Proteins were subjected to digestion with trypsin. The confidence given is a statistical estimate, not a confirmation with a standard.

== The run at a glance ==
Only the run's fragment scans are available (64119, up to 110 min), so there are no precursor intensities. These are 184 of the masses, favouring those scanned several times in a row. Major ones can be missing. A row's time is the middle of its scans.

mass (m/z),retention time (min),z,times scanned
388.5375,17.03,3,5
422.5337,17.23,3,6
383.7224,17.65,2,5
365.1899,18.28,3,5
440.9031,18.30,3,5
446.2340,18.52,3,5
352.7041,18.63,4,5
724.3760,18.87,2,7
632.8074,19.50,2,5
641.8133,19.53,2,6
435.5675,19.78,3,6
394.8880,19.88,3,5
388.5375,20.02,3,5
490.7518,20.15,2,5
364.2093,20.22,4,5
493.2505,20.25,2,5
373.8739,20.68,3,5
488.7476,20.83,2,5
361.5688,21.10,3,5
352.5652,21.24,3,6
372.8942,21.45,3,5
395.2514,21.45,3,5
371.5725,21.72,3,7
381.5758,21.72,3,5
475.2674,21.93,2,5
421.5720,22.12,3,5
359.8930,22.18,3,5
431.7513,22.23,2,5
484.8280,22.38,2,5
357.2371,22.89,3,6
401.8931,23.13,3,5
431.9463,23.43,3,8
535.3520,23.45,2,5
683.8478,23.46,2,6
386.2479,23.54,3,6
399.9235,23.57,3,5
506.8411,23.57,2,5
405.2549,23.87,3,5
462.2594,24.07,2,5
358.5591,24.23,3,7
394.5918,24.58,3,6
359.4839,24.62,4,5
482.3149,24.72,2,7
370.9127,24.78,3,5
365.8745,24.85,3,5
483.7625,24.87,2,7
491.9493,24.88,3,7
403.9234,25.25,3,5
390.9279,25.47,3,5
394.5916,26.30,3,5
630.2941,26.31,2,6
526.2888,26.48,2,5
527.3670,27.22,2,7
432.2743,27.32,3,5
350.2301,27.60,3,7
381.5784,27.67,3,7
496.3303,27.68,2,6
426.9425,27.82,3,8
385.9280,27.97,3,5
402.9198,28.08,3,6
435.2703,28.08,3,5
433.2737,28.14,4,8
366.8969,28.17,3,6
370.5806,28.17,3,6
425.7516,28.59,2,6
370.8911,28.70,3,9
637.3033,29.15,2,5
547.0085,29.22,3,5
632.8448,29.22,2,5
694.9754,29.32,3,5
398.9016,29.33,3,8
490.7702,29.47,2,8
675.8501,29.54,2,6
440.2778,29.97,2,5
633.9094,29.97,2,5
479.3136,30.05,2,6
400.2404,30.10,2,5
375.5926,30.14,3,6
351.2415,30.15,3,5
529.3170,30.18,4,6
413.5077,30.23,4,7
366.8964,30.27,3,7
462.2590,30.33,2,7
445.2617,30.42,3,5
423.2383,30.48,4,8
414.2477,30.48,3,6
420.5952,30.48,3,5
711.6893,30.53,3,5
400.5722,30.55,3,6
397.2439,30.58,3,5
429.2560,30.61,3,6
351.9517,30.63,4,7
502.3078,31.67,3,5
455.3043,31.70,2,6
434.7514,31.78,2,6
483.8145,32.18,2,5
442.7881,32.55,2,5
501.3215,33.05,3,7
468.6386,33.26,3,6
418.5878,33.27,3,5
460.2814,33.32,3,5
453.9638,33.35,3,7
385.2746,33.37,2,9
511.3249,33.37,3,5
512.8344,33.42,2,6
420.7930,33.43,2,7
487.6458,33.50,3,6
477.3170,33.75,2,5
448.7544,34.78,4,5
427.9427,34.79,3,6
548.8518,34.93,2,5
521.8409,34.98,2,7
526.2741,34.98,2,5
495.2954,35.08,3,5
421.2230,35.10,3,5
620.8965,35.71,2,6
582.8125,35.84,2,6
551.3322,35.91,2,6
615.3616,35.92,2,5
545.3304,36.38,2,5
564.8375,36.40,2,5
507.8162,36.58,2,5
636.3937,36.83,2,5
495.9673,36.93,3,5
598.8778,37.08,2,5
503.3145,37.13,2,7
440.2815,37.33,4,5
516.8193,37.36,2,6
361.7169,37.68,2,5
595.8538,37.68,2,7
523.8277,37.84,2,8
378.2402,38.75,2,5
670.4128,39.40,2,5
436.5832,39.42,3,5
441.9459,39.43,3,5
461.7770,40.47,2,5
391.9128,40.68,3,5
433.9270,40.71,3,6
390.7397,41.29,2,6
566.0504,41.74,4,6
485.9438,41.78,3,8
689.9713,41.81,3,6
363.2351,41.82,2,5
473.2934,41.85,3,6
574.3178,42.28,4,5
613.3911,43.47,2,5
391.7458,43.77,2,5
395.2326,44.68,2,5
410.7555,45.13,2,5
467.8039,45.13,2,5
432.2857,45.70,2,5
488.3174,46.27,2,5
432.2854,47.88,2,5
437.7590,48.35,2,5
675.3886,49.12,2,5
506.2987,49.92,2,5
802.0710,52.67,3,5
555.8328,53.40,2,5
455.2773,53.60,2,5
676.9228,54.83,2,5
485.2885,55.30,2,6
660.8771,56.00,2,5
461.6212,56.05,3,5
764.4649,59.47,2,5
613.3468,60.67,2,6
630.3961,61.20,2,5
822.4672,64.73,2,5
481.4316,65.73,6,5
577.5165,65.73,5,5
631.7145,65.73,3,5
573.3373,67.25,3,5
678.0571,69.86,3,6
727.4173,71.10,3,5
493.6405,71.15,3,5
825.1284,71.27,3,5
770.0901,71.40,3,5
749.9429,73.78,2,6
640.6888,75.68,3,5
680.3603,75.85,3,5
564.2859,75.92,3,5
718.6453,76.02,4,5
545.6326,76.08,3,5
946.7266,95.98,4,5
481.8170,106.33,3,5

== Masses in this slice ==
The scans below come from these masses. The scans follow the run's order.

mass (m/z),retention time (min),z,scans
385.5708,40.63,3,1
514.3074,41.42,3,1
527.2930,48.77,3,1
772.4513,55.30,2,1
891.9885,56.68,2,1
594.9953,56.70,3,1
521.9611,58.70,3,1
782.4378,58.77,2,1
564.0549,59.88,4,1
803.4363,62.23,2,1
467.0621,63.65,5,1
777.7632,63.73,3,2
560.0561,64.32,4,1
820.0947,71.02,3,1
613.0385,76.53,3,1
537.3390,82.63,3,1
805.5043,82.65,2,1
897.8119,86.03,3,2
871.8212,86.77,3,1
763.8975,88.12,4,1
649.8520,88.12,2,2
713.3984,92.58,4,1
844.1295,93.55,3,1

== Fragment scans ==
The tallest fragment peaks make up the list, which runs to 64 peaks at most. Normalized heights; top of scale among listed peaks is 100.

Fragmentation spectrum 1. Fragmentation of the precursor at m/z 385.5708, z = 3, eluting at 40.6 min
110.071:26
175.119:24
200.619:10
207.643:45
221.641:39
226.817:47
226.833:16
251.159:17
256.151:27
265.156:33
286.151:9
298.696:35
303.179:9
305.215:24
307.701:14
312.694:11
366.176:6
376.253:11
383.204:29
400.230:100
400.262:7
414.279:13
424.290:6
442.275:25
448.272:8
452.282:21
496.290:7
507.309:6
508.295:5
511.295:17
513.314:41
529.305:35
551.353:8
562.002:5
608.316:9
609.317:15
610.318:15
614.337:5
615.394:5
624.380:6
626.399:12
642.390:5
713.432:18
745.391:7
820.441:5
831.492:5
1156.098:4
Sequence: [TMTpro]-HSLLPQR, probability 99%
Assigned peaks: 175.119 -> y1, 303.179 -> y2, 400.230 -> y3, 200.619 -> y3++, 513.314 -> y4, 626.399 -> y5, 713.432 -> y6, 442.275 -> b1, 221.641 -> b1++, 529.305 -> b2, 265.156 -> b2++, 642.390 -> b3, 286.151 -> y2-NH3, 383.204 -> y3-NH3, 496.290 -> y4-NH3, 511.295 -> b2-H2O, 256.151 -> b2-H2O++, 624.380 -> b3-H2O, 312.694 -> b3-H2O++, 414.279 -> a1, 110.071 -> H immonium, 305.215 -> cleaved tag

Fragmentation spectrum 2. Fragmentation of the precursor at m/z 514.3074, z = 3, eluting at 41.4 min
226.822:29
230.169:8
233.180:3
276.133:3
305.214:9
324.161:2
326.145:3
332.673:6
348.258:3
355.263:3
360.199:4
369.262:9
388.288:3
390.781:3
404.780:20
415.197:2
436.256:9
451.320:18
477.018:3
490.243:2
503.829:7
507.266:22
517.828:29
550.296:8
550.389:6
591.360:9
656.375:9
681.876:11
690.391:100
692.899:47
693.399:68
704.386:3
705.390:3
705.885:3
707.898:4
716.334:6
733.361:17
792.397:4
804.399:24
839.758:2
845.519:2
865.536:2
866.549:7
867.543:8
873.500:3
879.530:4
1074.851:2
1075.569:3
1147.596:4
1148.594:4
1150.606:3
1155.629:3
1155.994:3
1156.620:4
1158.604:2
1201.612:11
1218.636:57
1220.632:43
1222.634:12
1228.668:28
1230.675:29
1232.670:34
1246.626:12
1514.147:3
Sequence: [TMTpro]-K[TMTpro]APEFQGR, probability 95%
Assigned peaks: 360.199 -> y3, 507.266 -> y4, 733.361 -> y6, 804.399 -> y7, 369.262 -> b1++, 404.780 -> b2++, 517.828 -> b4++, 591.360 -> b5++, 490.243 -> y4-NH3, 716.334 -> y6-NH3, 305.214 -> cleaved tag

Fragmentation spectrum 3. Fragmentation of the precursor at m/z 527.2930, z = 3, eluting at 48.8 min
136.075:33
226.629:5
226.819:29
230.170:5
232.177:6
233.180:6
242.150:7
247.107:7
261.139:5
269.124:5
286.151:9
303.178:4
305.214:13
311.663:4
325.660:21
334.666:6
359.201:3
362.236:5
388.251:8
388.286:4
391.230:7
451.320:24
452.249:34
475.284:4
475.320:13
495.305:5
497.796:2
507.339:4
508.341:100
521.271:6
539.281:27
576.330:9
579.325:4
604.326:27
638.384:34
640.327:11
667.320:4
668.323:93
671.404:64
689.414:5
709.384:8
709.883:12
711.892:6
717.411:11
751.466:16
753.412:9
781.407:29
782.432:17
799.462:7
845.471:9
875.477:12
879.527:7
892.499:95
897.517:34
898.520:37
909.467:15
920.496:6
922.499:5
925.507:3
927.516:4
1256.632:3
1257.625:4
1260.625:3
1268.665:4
Sequence: [TMTpro]-M[Oxidation]SELQYGK[TMTpro], probability 99%
Assigned peaks: 451.320 -> y1, 508.341 -> y2, 671.404 -> y3, 799.462 -> y4, 452.249 -> b1, 539.281 -> b2, 668.323 -> b3, 781.407 -> b4, 909.467 -> b5, 782.432 -> y4-NH3, 475.284 -> b2-CH4SO, 521.271 -> b2-H2O, 604.326 -> b3-CH4SO, 717.411 -> b4-CH4SO, 845.471 -> b5-CH4SO, 640.327 -> a3, 753.412 -> a4, 242.150 -> internal LQ, 136.075 -> Y immonium, 305.214 -> cleaved tag

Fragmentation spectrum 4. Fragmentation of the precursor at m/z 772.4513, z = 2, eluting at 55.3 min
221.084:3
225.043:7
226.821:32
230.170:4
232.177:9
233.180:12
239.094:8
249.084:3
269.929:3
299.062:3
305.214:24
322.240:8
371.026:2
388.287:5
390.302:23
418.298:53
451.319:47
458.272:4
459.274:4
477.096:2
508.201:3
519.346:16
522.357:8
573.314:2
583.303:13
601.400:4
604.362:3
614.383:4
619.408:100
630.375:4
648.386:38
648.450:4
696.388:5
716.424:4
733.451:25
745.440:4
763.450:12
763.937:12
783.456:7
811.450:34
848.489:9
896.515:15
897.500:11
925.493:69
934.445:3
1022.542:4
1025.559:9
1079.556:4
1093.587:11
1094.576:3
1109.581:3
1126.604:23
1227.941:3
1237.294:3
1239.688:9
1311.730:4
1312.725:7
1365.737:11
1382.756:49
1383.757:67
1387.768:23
Sequence: [TMTpro]-ITEYNPAK[TMTpro], probability 99%
Assigned peaks: 451.319 -> y1, 522.357 -> y2, 619.408 -> y3, 733.451 -> y4, 896.515 -> y5, 1025.559 -> y6, 1126.604 -> y7, 418.298 -> b1, 519.346 -> b2, 648.386 -> b3, 811.450 -> b4, 925.493 -> b5, 1022.542 -> b6, 1093.587 -> b7, 601.400 -> y3-H2O, 716.424 -> y4-NH3, 1109.581 -> y7-NH3, 630.375 -> b3-H2O, 390.302 -> a1, 783.456 -> a4, 897.500 -> a5, 763.450 -> parent-H2O++, 763.937 -> parent-NH3++, 508.201 -> internal TEYN, 305.214 -> cleaved tag

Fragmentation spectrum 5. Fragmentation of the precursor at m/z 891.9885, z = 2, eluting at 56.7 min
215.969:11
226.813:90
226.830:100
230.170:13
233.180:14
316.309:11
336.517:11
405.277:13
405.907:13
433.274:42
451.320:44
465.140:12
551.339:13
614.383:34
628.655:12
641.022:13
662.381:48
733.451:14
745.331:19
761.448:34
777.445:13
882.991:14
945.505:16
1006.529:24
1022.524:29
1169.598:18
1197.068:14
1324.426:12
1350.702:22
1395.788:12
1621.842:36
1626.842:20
Sequence: [TMTpro]-QTQVMNYYK[TMTpro], probability 99%
Assigned peaks: 451.320 -> y1, 614.383 -> y2, 777.445 -> y3, 1022.524 -> y5, 1350.702 -> y8, 433.274 -> b1, 662.381 -> b3, 761.448 -> b4, 1006.529 -> b6, 1169.598 -> b7, 405.277 -> a1, 733.451 -> a4, 882.991 -> parent-H2O++

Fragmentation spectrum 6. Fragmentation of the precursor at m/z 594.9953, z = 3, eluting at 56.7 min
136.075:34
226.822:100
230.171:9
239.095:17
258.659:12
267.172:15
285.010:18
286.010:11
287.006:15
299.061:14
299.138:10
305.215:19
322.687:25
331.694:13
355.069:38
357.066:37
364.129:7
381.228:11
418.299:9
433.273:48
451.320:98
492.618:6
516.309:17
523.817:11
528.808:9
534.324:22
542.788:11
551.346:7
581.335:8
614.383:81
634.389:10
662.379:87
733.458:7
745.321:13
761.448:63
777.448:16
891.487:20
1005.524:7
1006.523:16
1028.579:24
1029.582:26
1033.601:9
The same neutral mass as scan 5, at another charge and at about the same time. Shared peaks include that scan's b1, b3, b4, b6, y1, y2 and y3.
Sequence: [TMTpro]-QTQVMNYYK[TMTpro], probability 99%
Assigned peaks: 451.320 -> y1, 614.383 -> y2, 777.448 -> y3, 891.487 -> y4, 433.273 -> b1, 534.324 -> b2, 662.379 -> b3, 761.448 -> b4, 1006.523 -> b6, 516.309 -> b2-H2O, 634.389 -> a3, 136.075 -> Y immonium, 305.215 -> cleaved tag

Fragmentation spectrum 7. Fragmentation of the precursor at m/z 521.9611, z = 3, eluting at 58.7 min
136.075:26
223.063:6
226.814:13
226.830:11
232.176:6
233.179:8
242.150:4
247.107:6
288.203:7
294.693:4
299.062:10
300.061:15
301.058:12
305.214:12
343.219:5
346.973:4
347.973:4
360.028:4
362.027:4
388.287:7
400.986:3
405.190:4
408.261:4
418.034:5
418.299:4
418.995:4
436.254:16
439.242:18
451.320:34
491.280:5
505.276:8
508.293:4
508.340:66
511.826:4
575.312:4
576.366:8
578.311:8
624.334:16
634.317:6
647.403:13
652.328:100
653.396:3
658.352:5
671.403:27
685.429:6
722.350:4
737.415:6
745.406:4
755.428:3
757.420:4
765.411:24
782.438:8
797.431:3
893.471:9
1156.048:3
Relative to scan 3, the neutral mass is about 16.00 Da lighter. Shared peaks include scan 3's y1, y2 and y3. Moved by the same mass: scan 3's b1 to 436.254, b3 to 652.328, b4 to 765.411, b5 to 893.471.
Sequence: [TMTpro]-MSELQYGK[TMTpro], probability 99%
Assigned peaks: 451.320 -> y1, 508.340 -> y2, 671.403 -> y3, 436.254 -> b1, 652.328 -> b3, 765.411 -> b4, 893.471 -> b5, 653.396 -> y3-H2O, 782.438 -> y4-NH3, 505.276 -> b2-H2O, 634.317 -> b3-H2O, 408.261 -> a1, 624.334 -> a3, 737.415 -> a4, 242.150 -> internal LQ, 136.075 -> Y immonium, 305.214 -> cleaved tag

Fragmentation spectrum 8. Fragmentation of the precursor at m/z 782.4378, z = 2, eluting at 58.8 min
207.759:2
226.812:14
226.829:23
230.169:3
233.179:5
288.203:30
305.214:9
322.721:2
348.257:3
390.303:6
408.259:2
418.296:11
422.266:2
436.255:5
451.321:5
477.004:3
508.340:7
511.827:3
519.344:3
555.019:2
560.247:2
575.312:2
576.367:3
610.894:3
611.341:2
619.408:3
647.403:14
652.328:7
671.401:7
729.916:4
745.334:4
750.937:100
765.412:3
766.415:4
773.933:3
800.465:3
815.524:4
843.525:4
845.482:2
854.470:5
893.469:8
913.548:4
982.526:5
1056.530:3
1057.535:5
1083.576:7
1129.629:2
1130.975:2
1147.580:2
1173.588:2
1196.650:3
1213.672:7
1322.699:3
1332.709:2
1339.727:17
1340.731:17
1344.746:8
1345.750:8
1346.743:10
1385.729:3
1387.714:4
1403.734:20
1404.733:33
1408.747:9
The same neutral mass as scan 7, at another charge and at about the same time. Recurring here: that scan's b1, b3, b4, b5, y1, y2 and y3.
Sequence: [TMTpro]-MSELQYGK[TMTpro], probability 90%
Assigned peaks: 451.321 -> y1, 508.340 -> y2, 671.401 -> y3, 436.255 -> b1, 652.328 -> b3, 765.412 -> b4, 893.469 -> b5, 1056.530 -> b6, 408.259 -> a1, 305.214 -> cleaved tag

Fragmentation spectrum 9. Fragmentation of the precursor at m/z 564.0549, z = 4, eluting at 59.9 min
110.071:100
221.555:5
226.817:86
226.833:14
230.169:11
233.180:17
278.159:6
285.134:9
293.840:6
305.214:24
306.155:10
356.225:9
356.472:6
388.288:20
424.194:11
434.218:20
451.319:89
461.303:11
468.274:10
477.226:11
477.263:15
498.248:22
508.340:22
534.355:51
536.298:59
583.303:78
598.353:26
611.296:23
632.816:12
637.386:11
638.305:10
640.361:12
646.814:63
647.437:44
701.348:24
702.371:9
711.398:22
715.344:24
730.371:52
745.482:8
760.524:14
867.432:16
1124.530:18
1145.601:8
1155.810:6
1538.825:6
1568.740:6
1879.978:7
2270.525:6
Sequence: [TMTpro]-YDFHQEPAHILM[Oxidation]K[TMTpro], probability 99%
Assigned peaks: 451.319 -> y1, 598.353 -> y2, 356.225 -> y3++, 468.274 -> b1, 583.303 -> b2, 730.371 -> b3, 867.432 -> b4, 434.218 -> b4++, 498.248 -> b5++, 1124.530 -> b6, 611.296 -> b7++, 646.814 -> b8++, 715.344 -> b9++, 477.226 -> b9+++, 534.355 -> y2-CH4SO, 647.437 -> y3-CH4SO, 760.524 -> y4-CH4SO, 638.305 -> b8-NH3++, 702.371 -> a3, 285.134 -> internal FH, 306.155 -> internal PAH, 110.071 -> H immonium, 305.214 -> cleaved tag

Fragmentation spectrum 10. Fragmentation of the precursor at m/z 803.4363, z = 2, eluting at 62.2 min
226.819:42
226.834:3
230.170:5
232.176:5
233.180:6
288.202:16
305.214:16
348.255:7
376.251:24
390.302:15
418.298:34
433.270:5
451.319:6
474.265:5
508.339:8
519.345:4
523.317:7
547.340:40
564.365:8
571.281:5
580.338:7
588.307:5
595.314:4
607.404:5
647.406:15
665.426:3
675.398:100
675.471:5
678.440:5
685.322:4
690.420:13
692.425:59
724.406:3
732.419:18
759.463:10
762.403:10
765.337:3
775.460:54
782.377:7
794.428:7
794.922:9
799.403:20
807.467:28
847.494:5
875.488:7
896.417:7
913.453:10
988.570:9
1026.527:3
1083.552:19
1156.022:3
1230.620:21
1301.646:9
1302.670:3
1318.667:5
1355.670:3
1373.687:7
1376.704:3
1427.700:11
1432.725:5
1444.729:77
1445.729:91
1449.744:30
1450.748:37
Sequence: [TMTpro]-AFGLNPNNGELR, probability 99%
Assigned peaks: 288.202 -> y2, 474.265 -> y4, 588.307 -> y5, 799.403 -> y7, 913.453 -> y8, 1026.527 -> y9, 1083.552 -> y10, 1230.620 -> y11, 376.251 -> b1, 523.317 -> b2, 580.338 -> b3, 807.467 -> b5, 1318.667 -> b10, 571.281 -> y5-NH3, 685.322 -> y6-NH3, 782.377 -> y7-NH3, 896.417 -> y8-NH3, 1301.646 -> b10-NH3, 348.255 -> a1, 794.428 -> parent-H2O++, 794.922 -> parent-NH3++, 305.214 -> cleaved tag

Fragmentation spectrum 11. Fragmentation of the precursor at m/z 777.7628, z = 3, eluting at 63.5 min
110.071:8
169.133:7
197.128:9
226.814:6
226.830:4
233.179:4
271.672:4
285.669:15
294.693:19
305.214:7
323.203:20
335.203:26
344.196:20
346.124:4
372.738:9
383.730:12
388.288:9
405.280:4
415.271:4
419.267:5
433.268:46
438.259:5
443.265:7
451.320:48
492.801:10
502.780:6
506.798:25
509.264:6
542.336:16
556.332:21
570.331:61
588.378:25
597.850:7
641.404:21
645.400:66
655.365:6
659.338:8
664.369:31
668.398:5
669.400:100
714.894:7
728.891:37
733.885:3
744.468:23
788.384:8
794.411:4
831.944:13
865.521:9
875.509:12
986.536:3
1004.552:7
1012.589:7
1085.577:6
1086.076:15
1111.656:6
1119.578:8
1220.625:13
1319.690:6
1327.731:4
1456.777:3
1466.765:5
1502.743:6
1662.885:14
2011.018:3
Sequence: [TMTpro]-QHVPVFVTDEMVGHK[TMTpro], probability 99%
Assigned peaks: 451.320 -> y1, 588.378 -> y2, 294.693 -> y2++, 645.400 -> y3, 323.203 -> y3++, 744.468 -> y4, 372.738 -> y4++, 875.509 -> y5, 438.259 -> y5++, 1004.552 -> y6, 502.780 -> y6++, 1119.578 -> y7, 1220.625 -> y8, 1319.690 -> y9, 1466.765 -> y10, 733.885 -> y10++, 1662.885 -> y12, 831.944 -> y12++, 433.268 -> b1, 570.331 -> b2, 285.669 -> b2++, 669.400 -> b3, 335.203 -> b3++, 383.730 -> b4++, 865.521 -> b5, 1012.589 -> b6, 506.798 -> b6++, 1111.656 -> b7, 556.332 -> b7++, 1327.731 -> b9, 664.369 -> b9++, 1456.777 -> b10, 728.891 -> b10++, 794.411 -> b11++, 986.536 -> y6-H2O, 597.850 -> b8-H2O++, 655.365 -> b9-H2O++, 405.280 -> a1, 542.336 -> a2, 641.404 -> a3, 169.133 -> internal VP-CO, 197.128 -> internal VP, 344.196 -> internal PVF, 346.124 -> internal TDE, 443.265 -> internal VPVF, 659.338 -> internal PVFVTD, 110.071 -> H immonium, 305.214 -> cleaved tag

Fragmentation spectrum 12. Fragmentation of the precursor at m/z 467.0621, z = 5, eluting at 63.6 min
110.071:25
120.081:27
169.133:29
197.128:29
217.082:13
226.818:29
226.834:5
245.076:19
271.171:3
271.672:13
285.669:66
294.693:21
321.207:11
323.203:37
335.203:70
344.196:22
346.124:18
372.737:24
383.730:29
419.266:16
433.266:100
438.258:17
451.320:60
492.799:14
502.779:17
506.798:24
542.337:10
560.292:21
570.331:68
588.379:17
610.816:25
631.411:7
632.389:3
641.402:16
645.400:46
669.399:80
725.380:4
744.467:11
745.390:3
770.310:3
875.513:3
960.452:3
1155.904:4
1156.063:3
The same neutral mass as scan 11, at another charge and at about the same time. Shared peaks include scan 11's y2++, y3, y3++, y4, y4++, y5, y5++ and y6++.
Sequence: [TMTpro]-QHVPVFVTDEMVGHK[TMTpro], probability 99%
Assigned peaks: 451.320 -> y1, 588.379 -> y2, 294.693 -> y2++, 645.400 -> y3, 323.203 -> y3++, 744.467 -> y4, 372.737 -> y4++, 875.513 -> y5, 438.258 -> y5++, 502.779 -> y6++, 560.292 -> y7++, 610.816 -> y8++, 570.331 -> b2, 285.669 -> b2++, 669.399 -> b3, 335.203 -> b3++, 383.730 -> b4++, 506.798 -> b6++, 542.337 -> a2, 641.402 -> a3, 169.133 -> internal VP-CO, 197.128 -> internal VP, 217.082 -> internal TD, 245.076 -> internal DE, 344.196 -> internal PVF, 346.124 -> internal TDE, 110.071 -> H immonium, 120.081 -> F immonium

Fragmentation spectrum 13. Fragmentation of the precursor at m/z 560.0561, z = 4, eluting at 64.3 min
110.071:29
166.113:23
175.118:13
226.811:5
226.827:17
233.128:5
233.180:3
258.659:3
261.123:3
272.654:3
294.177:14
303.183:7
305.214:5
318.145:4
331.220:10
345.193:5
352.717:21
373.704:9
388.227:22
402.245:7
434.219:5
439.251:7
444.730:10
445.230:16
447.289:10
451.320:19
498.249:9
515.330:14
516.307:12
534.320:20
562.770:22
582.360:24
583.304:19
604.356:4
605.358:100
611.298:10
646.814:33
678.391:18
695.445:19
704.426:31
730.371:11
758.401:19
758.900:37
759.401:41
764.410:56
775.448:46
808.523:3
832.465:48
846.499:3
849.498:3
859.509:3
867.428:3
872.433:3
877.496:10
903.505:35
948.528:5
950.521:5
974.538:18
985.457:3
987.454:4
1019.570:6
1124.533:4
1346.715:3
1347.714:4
Relative to scan 9, the neutral mass is about 16.00 Da lighter. The peaks in common include that scan's b3, b4, b4++, b5++, b6, b7++, b8++ and y1. Shifted by that mass: scan 9's y2 to 582.360.
Sequence: [TMTpro]-YDFHQEPAHILMK[TMTpro], probability 99%
Assigned peaks: 451.320 -> y1, 582.360 -> y2, 695.445 -> y3, 808.523 -> y4, 583.304 -> b2, 730.371 -> b3, 867.428 -> b4, 434.219 -> b4++, 498.249 -> b5++, 1124.533 -> b6, 562.770 -> b6++, 611.298 -> b7++, 646.814 -> b8++, 110.071 -> H immonium, 305.214 -> cleaved tag
Probably co-isolated: [TMTpro]-GATAVAAGPYINIR (3+), giving 175.118 -> y1, 402.245 -> y3, 515.330 -> y4, 534.320 -> b3, 605.358 -> b4, 678.391 -> y5, 704.426 -> b5, 775.448 -> y6, 832.465 -> y7, 846.499 -> b7, 903.505 -> y8, 974.538 -> y9

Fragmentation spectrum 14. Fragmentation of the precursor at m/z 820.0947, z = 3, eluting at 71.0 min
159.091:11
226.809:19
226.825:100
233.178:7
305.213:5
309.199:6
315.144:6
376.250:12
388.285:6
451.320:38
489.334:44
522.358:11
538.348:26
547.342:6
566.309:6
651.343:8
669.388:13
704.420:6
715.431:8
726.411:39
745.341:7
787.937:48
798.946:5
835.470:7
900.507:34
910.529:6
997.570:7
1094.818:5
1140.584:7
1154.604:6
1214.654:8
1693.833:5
Sequence: [TMTpro]-AIPEGQWQSC[Carbamidomethyl]SALGMSK[TMTpro], probability 99%
Assigned peaks: 451.320 -> y1, 538.348 -> y2, 669.388 -> y3, 726.411 -> y4, 910.529 -> y6, 997.570 -> y7, 376.250 -> b1, 489.334 -> b2, 715.431 -> b4, 900.507 -> b6, 1214.654 -> b8, 1140.584 -> y8-NH3, 315.144 -> internal QW, 159.091 -> W immonium, 305.213 -> cleaved tag

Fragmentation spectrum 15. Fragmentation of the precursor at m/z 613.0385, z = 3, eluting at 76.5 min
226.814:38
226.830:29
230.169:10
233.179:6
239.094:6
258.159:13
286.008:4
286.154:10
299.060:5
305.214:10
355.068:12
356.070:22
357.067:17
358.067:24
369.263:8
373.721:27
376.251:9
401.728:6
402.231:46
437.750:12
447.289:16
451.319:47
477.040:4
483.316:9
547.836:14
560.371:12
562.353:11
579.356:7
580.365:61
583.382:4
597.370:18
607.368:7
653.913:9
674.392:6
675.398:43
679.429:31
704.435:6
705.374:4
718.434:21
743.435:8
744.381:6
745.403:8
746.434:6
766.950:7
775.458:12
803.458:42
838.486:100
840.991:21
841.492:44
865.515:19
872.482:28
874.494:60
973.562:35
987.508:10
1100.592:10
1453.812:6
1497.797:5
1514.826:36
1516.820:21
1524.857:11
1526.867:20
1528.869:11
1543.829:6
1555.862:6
Sequence: [TMTpro]-K[TMTpro]IDQ[Deamidated]VLENIR, probability 90%
Assigned peaks: 743.435 -> y6, 872.482 -> y7, 987.508 -> y8, 1100.592 -> y9, 369.263 -> b1++, 483.316 -> b3++, 547.836 -> b4++, 597.370 -> b5++, 653.913 -> b6++, 718.434 -> b7++, 775.458 -> b8++, 766.950 -> b8-NH3++, 607.368 -> parent-NH3+++, 305.214 -> cleaved tag

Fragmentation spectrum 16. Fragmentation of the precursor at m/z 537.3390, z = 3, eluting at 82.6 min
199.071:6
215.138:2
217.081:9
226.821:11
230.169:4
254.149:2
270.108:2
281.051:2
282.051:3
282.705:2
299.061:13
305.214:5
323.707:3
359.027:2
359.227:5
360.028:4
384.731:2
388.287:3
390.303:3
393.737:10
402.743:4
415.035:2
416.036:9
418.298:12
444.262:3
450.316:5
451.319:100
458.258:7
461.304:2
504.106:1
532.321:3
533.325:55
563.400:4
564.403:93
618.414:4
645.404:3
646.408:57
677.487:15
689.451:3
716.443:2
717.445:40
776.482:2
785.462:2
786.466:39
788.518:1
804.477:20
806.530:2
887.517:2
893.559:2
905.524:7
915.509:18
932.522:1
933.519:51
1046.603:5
Sequence: [TMTpro]-IDLASEIIK[TMTpro], probability 99%
Assigned peaks: 451.319 -> y1, 564.403 -> y2, 282.705 -> y2++, 677.487 -> y3, 806.530 -> y4, 893.559 -> y5, 418.298 -> b1, 533.325 -> b2, 646.408 -> b3, 717.445 -> b4, 804.477 -> b5, 933.519 -> b6, 1046.603 -> b7, 788.518 -> y4-H2O, 786.466 -> b5-H2O, 915.509 -> b6-H2O, 390.303 -> a1, 618.414 -> a3, 689.451 -> a4, 776.482 -> a5, 905.524 -> a6, 199.071 -> internal SE-H2O, 217.081 -> internal SE, 305.214 -> cleaved tag

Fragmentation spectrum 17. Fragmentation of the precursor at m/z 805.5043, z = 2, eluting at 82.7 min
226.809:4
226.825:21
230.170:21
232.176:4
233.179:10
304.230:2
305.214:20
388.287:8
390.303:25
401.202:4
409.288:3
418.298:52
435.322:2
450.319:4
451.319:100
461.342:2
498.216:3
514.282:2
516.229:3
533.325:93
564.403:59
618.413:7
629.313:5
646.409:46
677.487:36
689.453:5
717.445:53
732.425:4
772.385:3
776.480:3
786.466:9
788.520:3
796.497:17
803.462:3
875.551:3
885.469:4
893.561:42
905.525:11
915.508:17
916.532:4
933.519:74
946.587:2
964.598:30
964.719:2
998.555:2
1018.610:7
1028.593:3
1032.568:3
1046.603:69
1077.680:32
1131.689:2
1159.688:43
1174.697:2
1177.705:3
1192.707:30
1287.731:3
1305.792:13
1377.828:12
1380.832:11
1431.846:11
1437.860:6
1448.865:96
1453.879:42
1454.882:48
The same neutral mass as scan 16, in a different charge state and at about the same time. Recurring here: that scan's b3, b4, b6, b7, y1, y2, y3 and y5.
Sequence: [TMTpro]-IDLASEIIK[TMTpro], probability 99%
Assigned peaks: 451.319 -> y1, 564.403 -> y2, 677.487 -> y3, 893.561 -> y5, 964.598 -> y6, 1077.680 -> y7, 1192.707 -> y8, 418.298 -> b1, 533.325 -> b2, 646.409 -> b3, 717.445 -> b4, 933.519 -> b6, 1046.603 -> b7, 1159.688 -> b8, 788.520 -> y4-H2O, 875.551 -> y5-H2O, 946.587 -> y6-H2O, 1174.697 -> y8-H2O, 786.466 -> b5-H2O, 915.508 -> b6-H2O, 1028.593 -> b7-H2O, 390.303 -> a1, 618.413 -> a3, 689.453 -> a4, 905.525 -> a6, 1018.610 -> a7, 1131.689 -> a8, 796.497 -> parent-H2O++, 401.202 -> internal LASE, 305.214 -> cleaved tag

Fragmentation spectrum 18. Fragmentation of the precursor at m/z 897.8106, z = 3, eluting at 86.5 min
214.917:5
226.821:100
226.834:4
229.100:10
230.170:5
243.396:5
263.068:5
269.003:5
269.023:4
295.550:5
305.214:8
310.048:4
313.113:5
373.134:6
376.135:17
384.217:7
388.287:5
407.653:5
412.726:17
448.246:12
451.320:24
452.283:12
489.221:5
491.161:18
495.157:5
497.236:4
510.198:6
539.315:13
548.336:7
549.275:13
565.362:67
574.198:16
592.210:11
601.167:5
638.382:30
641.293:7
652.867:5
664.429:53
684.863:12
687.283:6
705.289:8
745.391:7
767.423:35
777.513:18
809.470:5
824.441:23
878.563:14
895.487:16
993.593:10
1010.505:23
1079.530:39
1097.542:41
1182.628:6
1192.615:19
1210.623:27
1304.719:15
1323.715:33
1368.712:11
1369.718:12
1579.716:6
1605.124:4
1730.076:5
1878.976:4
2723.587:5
Sequence: [TMTpro]-FSVEGADSILPM[Oxidation]MDTLVNK[TMTpro], probability 50%; else [TMTpro]-FSVEGADSILPMM[Oxidation]DTLVNK[TMTpro], probability 50%
Positional isomers that this scan does not fully resolve.
Assigned peaks, assuming the first: 451.320 -> y1, 565.362 -> y2, 664.429 -> y3, 777.513 -> y4, 878.563 -> y5, 993.593 -> y6, 1368.712 -> y9, 684.863 -> y9++, 452.283 -> b1, 539.315 -> b2, 638.382 -> b3, 767.423 -> b4, 824.441 -> b5, 895.487 -> b6, 1010.505 -> b7, 1097.542 -> b8, 1210.623 -> b9, 1323.715 -> b10, 548.336 -> y2-NH3, 1304.719 -> y9-CH4SO, 652.867 -> y9-CH4SO++, 1079.530 -> b8-H2O, 1192.615 -> b9-H2O, 1182.628 -> a9, 373.134 -> internal EGAD, 376.135 -> internal PM[Oxidation]M, 489.221 -> internal LPM[Oxidation]M, 491.161 -> internal PM[Oxidation]MD, 495.157 -> internal M[Oxidation]MDT, 592.210 -> internal PM[Oxidation]MDT, 705.289 -> internal PM[Oxidation]MDTL, 305.214 -> cleaved tag, 1369.718 -> y9 isotope

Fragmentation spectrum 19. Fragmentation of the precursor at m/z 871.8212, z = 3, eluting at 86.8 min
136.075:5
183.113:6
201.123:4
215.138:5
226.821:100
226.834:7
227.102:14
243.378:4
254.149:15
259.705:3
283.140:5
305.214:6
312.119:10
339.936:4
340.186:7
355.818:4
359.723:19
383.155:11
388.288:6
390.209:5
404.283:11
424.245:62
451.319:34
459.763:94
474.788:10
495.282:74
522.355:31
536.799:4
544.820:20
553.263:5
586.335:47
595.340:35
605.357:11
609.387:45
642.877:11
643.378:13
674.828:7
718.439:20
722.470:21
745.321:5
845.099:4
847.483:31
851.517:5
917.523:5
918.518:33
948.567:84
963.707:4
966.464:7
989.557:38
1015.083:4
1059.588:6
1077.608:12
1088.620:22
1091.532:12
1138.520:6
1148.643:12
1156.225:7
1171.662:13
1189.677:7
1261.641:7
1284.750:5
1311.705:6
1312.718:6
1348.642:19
Sequence: [TMTpro]-VGGSLEAAVTLYAEPELSAK[TMTpro], probability 99%
Assigned peaks: 451.319 -> y1, 522.355 -> y2, 609.387 -> y3, 722.470 -> y4, 851.517 -> y5, 948.567 -> y6, 474.788 -> y6++, 1077.608 -> y7, 1148.643 -> y8, 1311.705 -> y9, 404.283 -> b1, 605.357 -> b4, 718.439 -> b5, 847.483 -> b6, 918.518 -> b7, 989.557 -> b8, 1088.620 -> b9, 1189.677 -> b10, 1059.588 -> y7-H2O, 1171.662 -> b10-H2O, 1284.750 -> b11-H2O, 340.186 -> internal PEL, 136.075 -> Y immonium, 305.214 -> cleaved tag, 1312.718 -> y9 isotope

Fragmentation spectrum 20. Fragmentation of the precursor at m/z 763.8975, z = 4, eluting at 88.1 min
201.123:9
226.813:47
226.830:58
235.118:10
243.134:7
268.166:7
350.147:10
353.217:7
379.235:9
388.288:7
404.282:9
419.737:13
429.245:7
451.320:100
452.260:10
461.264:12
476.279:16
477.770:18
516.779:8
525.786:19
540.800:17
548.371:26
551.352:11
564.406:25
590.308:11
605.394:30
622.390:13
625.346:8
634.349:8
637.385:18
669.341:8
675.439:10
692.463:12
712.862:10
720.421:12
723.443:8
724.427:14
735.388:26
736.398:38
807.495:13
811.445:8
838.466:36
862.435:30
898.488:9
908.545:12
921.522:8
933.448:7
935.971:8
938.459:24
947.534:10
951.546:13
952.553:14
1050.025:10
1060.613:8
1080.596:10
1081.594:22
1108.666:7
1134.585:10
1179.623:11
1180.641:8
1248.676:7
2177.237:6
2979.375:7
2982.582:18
Sequence: [TMTpro]-RTEWMVTESLADFLDPHDPGK[TMTpro], probability 85%; else [TMTpro]-RTEWMVTESLADFLDPHDGPK[TMTpro], probability 5%
Two adjacent residues could be the other way round.
Assigned peaks, assuming the first: 451.320 -> y1, 605.394 -> y3, 720.421 -> y4, 429.245 -> y5++, 477.770 -> y6++, 669.341 -> b8++, 712.862 -> b9++, 862.435 -> b12++, 935.971 -> b13++, 1050.025 -> b15++, 350.147 -> internal DPH
Probably co-isolated: [TMTpro]-VFATDLEVSLTDQIK[TMTpro] (3+), giving 551.352 -> b2, 564.406 -> y2, 622.390 -> b3, 692.463 -> y3, 807.495 -> y4, 838.466 -> b5, 951.546 -> b6, 1080.596 -> b7

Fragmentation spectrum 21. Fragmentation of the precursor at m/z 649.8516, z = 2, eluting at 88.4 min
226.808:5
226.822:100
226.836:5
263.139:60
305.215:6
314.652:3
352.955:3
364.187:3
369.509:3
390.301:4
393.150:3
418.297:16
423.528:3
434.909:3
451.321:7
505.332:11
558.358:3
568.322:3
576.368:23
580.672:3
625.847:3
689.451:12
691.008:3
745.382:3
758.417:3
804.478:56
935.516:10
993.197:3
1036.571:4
Sequence: [TMTpro]-ISAIDMTPF, probability 99%
Assigned peaks: 263.139 -> y2, 364.187 -> y3, 418.297 -> b1, 505.332 -> b2, 576.368 -> b3, 689.451 -> b4, 804.478 -> b5, 935.516 -> b6, 1036.571 -> b7, 558.358 -> b3-H2O, 390.301 -> a1, 305.215 -> cleaved tag

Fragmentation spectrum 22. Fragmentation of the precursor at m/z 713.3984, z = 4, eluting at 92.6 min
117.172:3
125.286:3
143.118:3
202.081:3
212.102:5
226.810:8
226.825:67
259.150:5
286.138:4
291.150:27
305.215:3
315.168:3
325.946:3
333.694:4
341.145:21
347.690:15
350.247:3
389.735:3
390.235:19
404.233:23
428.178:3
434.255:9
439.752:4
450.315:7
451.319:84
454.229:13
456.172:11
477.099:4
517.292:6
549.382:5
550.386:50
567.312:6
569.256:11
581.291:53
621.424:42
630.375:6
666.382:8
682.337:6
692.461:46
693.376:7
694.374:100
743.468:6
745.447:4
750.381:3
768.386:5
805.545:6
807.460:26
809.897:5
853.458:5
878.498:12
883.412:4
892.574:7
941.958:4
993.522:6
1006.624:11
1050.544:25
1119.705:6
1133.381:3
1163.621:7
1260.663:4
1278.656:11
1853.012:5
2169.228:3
Sequence: [TMTpro]-EM[Oxidation]LIADGIDPNELLNSLAAVK[TMTpro], probability 99%
Assigned peaks: 451.319 -> y1, 550.386 -> y2, 621.424 -> y3, 692.461 -> y4, 805.545 -> y5, 892.574 -> y6, 1006.624 -> y7, 1119.705 -> y8, 434.255 -> b1, 581.291 -> b2, 694.374 -> b3, 807.460 -> b4, 878.498 -> b5, 993.522 -> b6, 1050.544 -> b7, 1163.621 -> b8, 1278.656 -> b9, 517.292 -> b2-CH4SO, 630.375 -> b3-CH4SO, 666.382 -> a3, 202.081 -> internal NS, 212.102 -> internal PN, 286.138 -> internal DGI, 315.168 -> internal LNS, 341.145 -> internal PNE, 454.229 -> internal PNEL, 456.172 -> internal DPNE, 567.312 -> internal PNELL, 305.215 -> cleaved tag

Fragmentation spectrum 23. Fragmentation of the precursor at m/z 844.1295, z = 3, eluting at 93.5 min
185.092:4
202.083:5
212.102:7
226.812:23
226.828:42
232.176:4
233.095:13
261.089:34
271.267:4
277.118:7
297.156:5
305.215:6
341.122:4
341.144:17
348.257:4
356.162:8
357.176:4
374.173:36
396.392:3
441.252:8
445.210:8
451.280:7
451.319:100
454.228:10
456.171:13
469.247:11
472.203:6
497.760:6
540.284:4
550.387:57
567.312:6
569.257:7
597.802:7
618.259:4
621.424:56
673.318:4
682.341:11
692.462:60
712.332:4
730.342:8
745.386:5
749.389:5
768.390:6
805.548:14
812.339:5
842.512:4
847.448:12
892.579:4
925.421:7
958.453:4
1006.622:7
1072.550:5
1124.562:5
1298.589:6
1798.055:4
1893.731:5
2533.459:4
Relative to scan 22, this peptide measures about 320.20 Da lighter. Recurring here: that scan's y1, y2, y3, y4, y5, y6 and y7. Shifted by that mass: that scan's b2 to 261.089, b3 to 374.173, b6 to 673.318, b7 to 730.342, b9 to 958.453.
Sequence: EMLIADGIDPNELLNSLAAVK[TMTpro], probability 99%
Assigned peaks: 451.319 -> y1, 550.387 -> y2, 621.424 -> y3, 692.462 -> y4, 805.548 -> y5, 892.579 -> y6, 1006.622 -> y7, 261.089 -> b2, 374.173 -> b3, 673.318 -> b6, 730.342 -> b7, 958.453 -> b9, 1298.589 -> b12, 356.162 -> b3-H2O, 469.247 -> b4-H2O, 540.284 -> b5-H2O, 712.332 -> b7-H2O, 233.095 -> a2, 202.083 -> internal NS, 212.102 -> internal PN, 341.144 -> internal PNE, 357.176 -> internal NEL, 454.228 -> internal PNEL, 456.171 -> internal DPNE, 567.312 -> internal PNELL, 305.215 -> cleaved tag

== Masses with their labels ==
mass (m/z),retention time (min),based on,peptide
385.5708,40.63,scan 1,[TMTpro]-HSLLPQR
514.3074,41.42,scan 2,[TMTpro]-K[TMTpro]APEFQGR
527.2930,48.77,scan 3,[TMTpro]-M[Oxidation]SELQYGK[TMTpro]
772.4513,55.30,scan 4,[TMTpro]-ITEYNPAK[TMTpro]
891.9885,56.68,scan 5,[TMTpro]-QTQVMNYYK[TMTpro]
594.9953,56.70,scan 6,[TMTpro]-QTQVMNYYK[TMTpro]
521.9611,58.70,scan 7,[TMTpro]-MSELQYGK[TMTpro]
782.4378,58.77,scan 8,[TMTpro]-MSELQYGK[TMTpro]
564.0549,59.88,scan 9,[TMTpro]-YDFHQEPAHILM[Oxidation]K[TMTpro]
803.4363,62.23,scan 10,[TMTpro]-AFGLNPNNGELR
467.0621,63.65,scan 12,[TMTpro]-QHVPVFVTDEMVGHK[TMTpro]
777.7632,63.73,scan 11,[TMTpro]-QHVPVFVTDEMVGHK[TMTpro]
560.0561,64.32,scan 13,[TMTpro]-YDFHQEPAHILMK[TMTpro]
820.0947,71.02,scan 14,[TMTpro]-AIPEGQWQSC[Carbamidomethyl]SALGMSK[TMTpro]
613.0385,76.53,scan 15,[TMTpro]-K[TMTpro]IDQ[Deamidated]VLENIR
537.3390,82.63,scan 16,[TMTpro]-IDLASEIIK[TMTpro]
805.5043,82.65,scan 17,[TMTpro]-IDLASEIIK[TMTpro]
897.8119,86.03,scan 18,[TMTpro]-FSVEGADSILPM[Oxidation]MDTLVNK[TMTpro] (site uncertain)
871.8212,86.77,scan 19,[TMTpro]-VGGSLEAAVTLYAEPELSAK[TMTpro]
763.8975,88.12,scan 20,[TMTpro]-RTEWMVTESLADFLDPHDPGK[TMTpro]
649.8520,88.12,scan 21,[TMTpro]-ISAIDMTPF
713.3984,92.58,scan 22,[TMTpro]-EM[Oxidation]LIADGIDPNELLNSLAAVK[TMTpro]
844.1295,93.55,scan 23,EMLIADGIDPNELLNSLAAVK[TMTpro]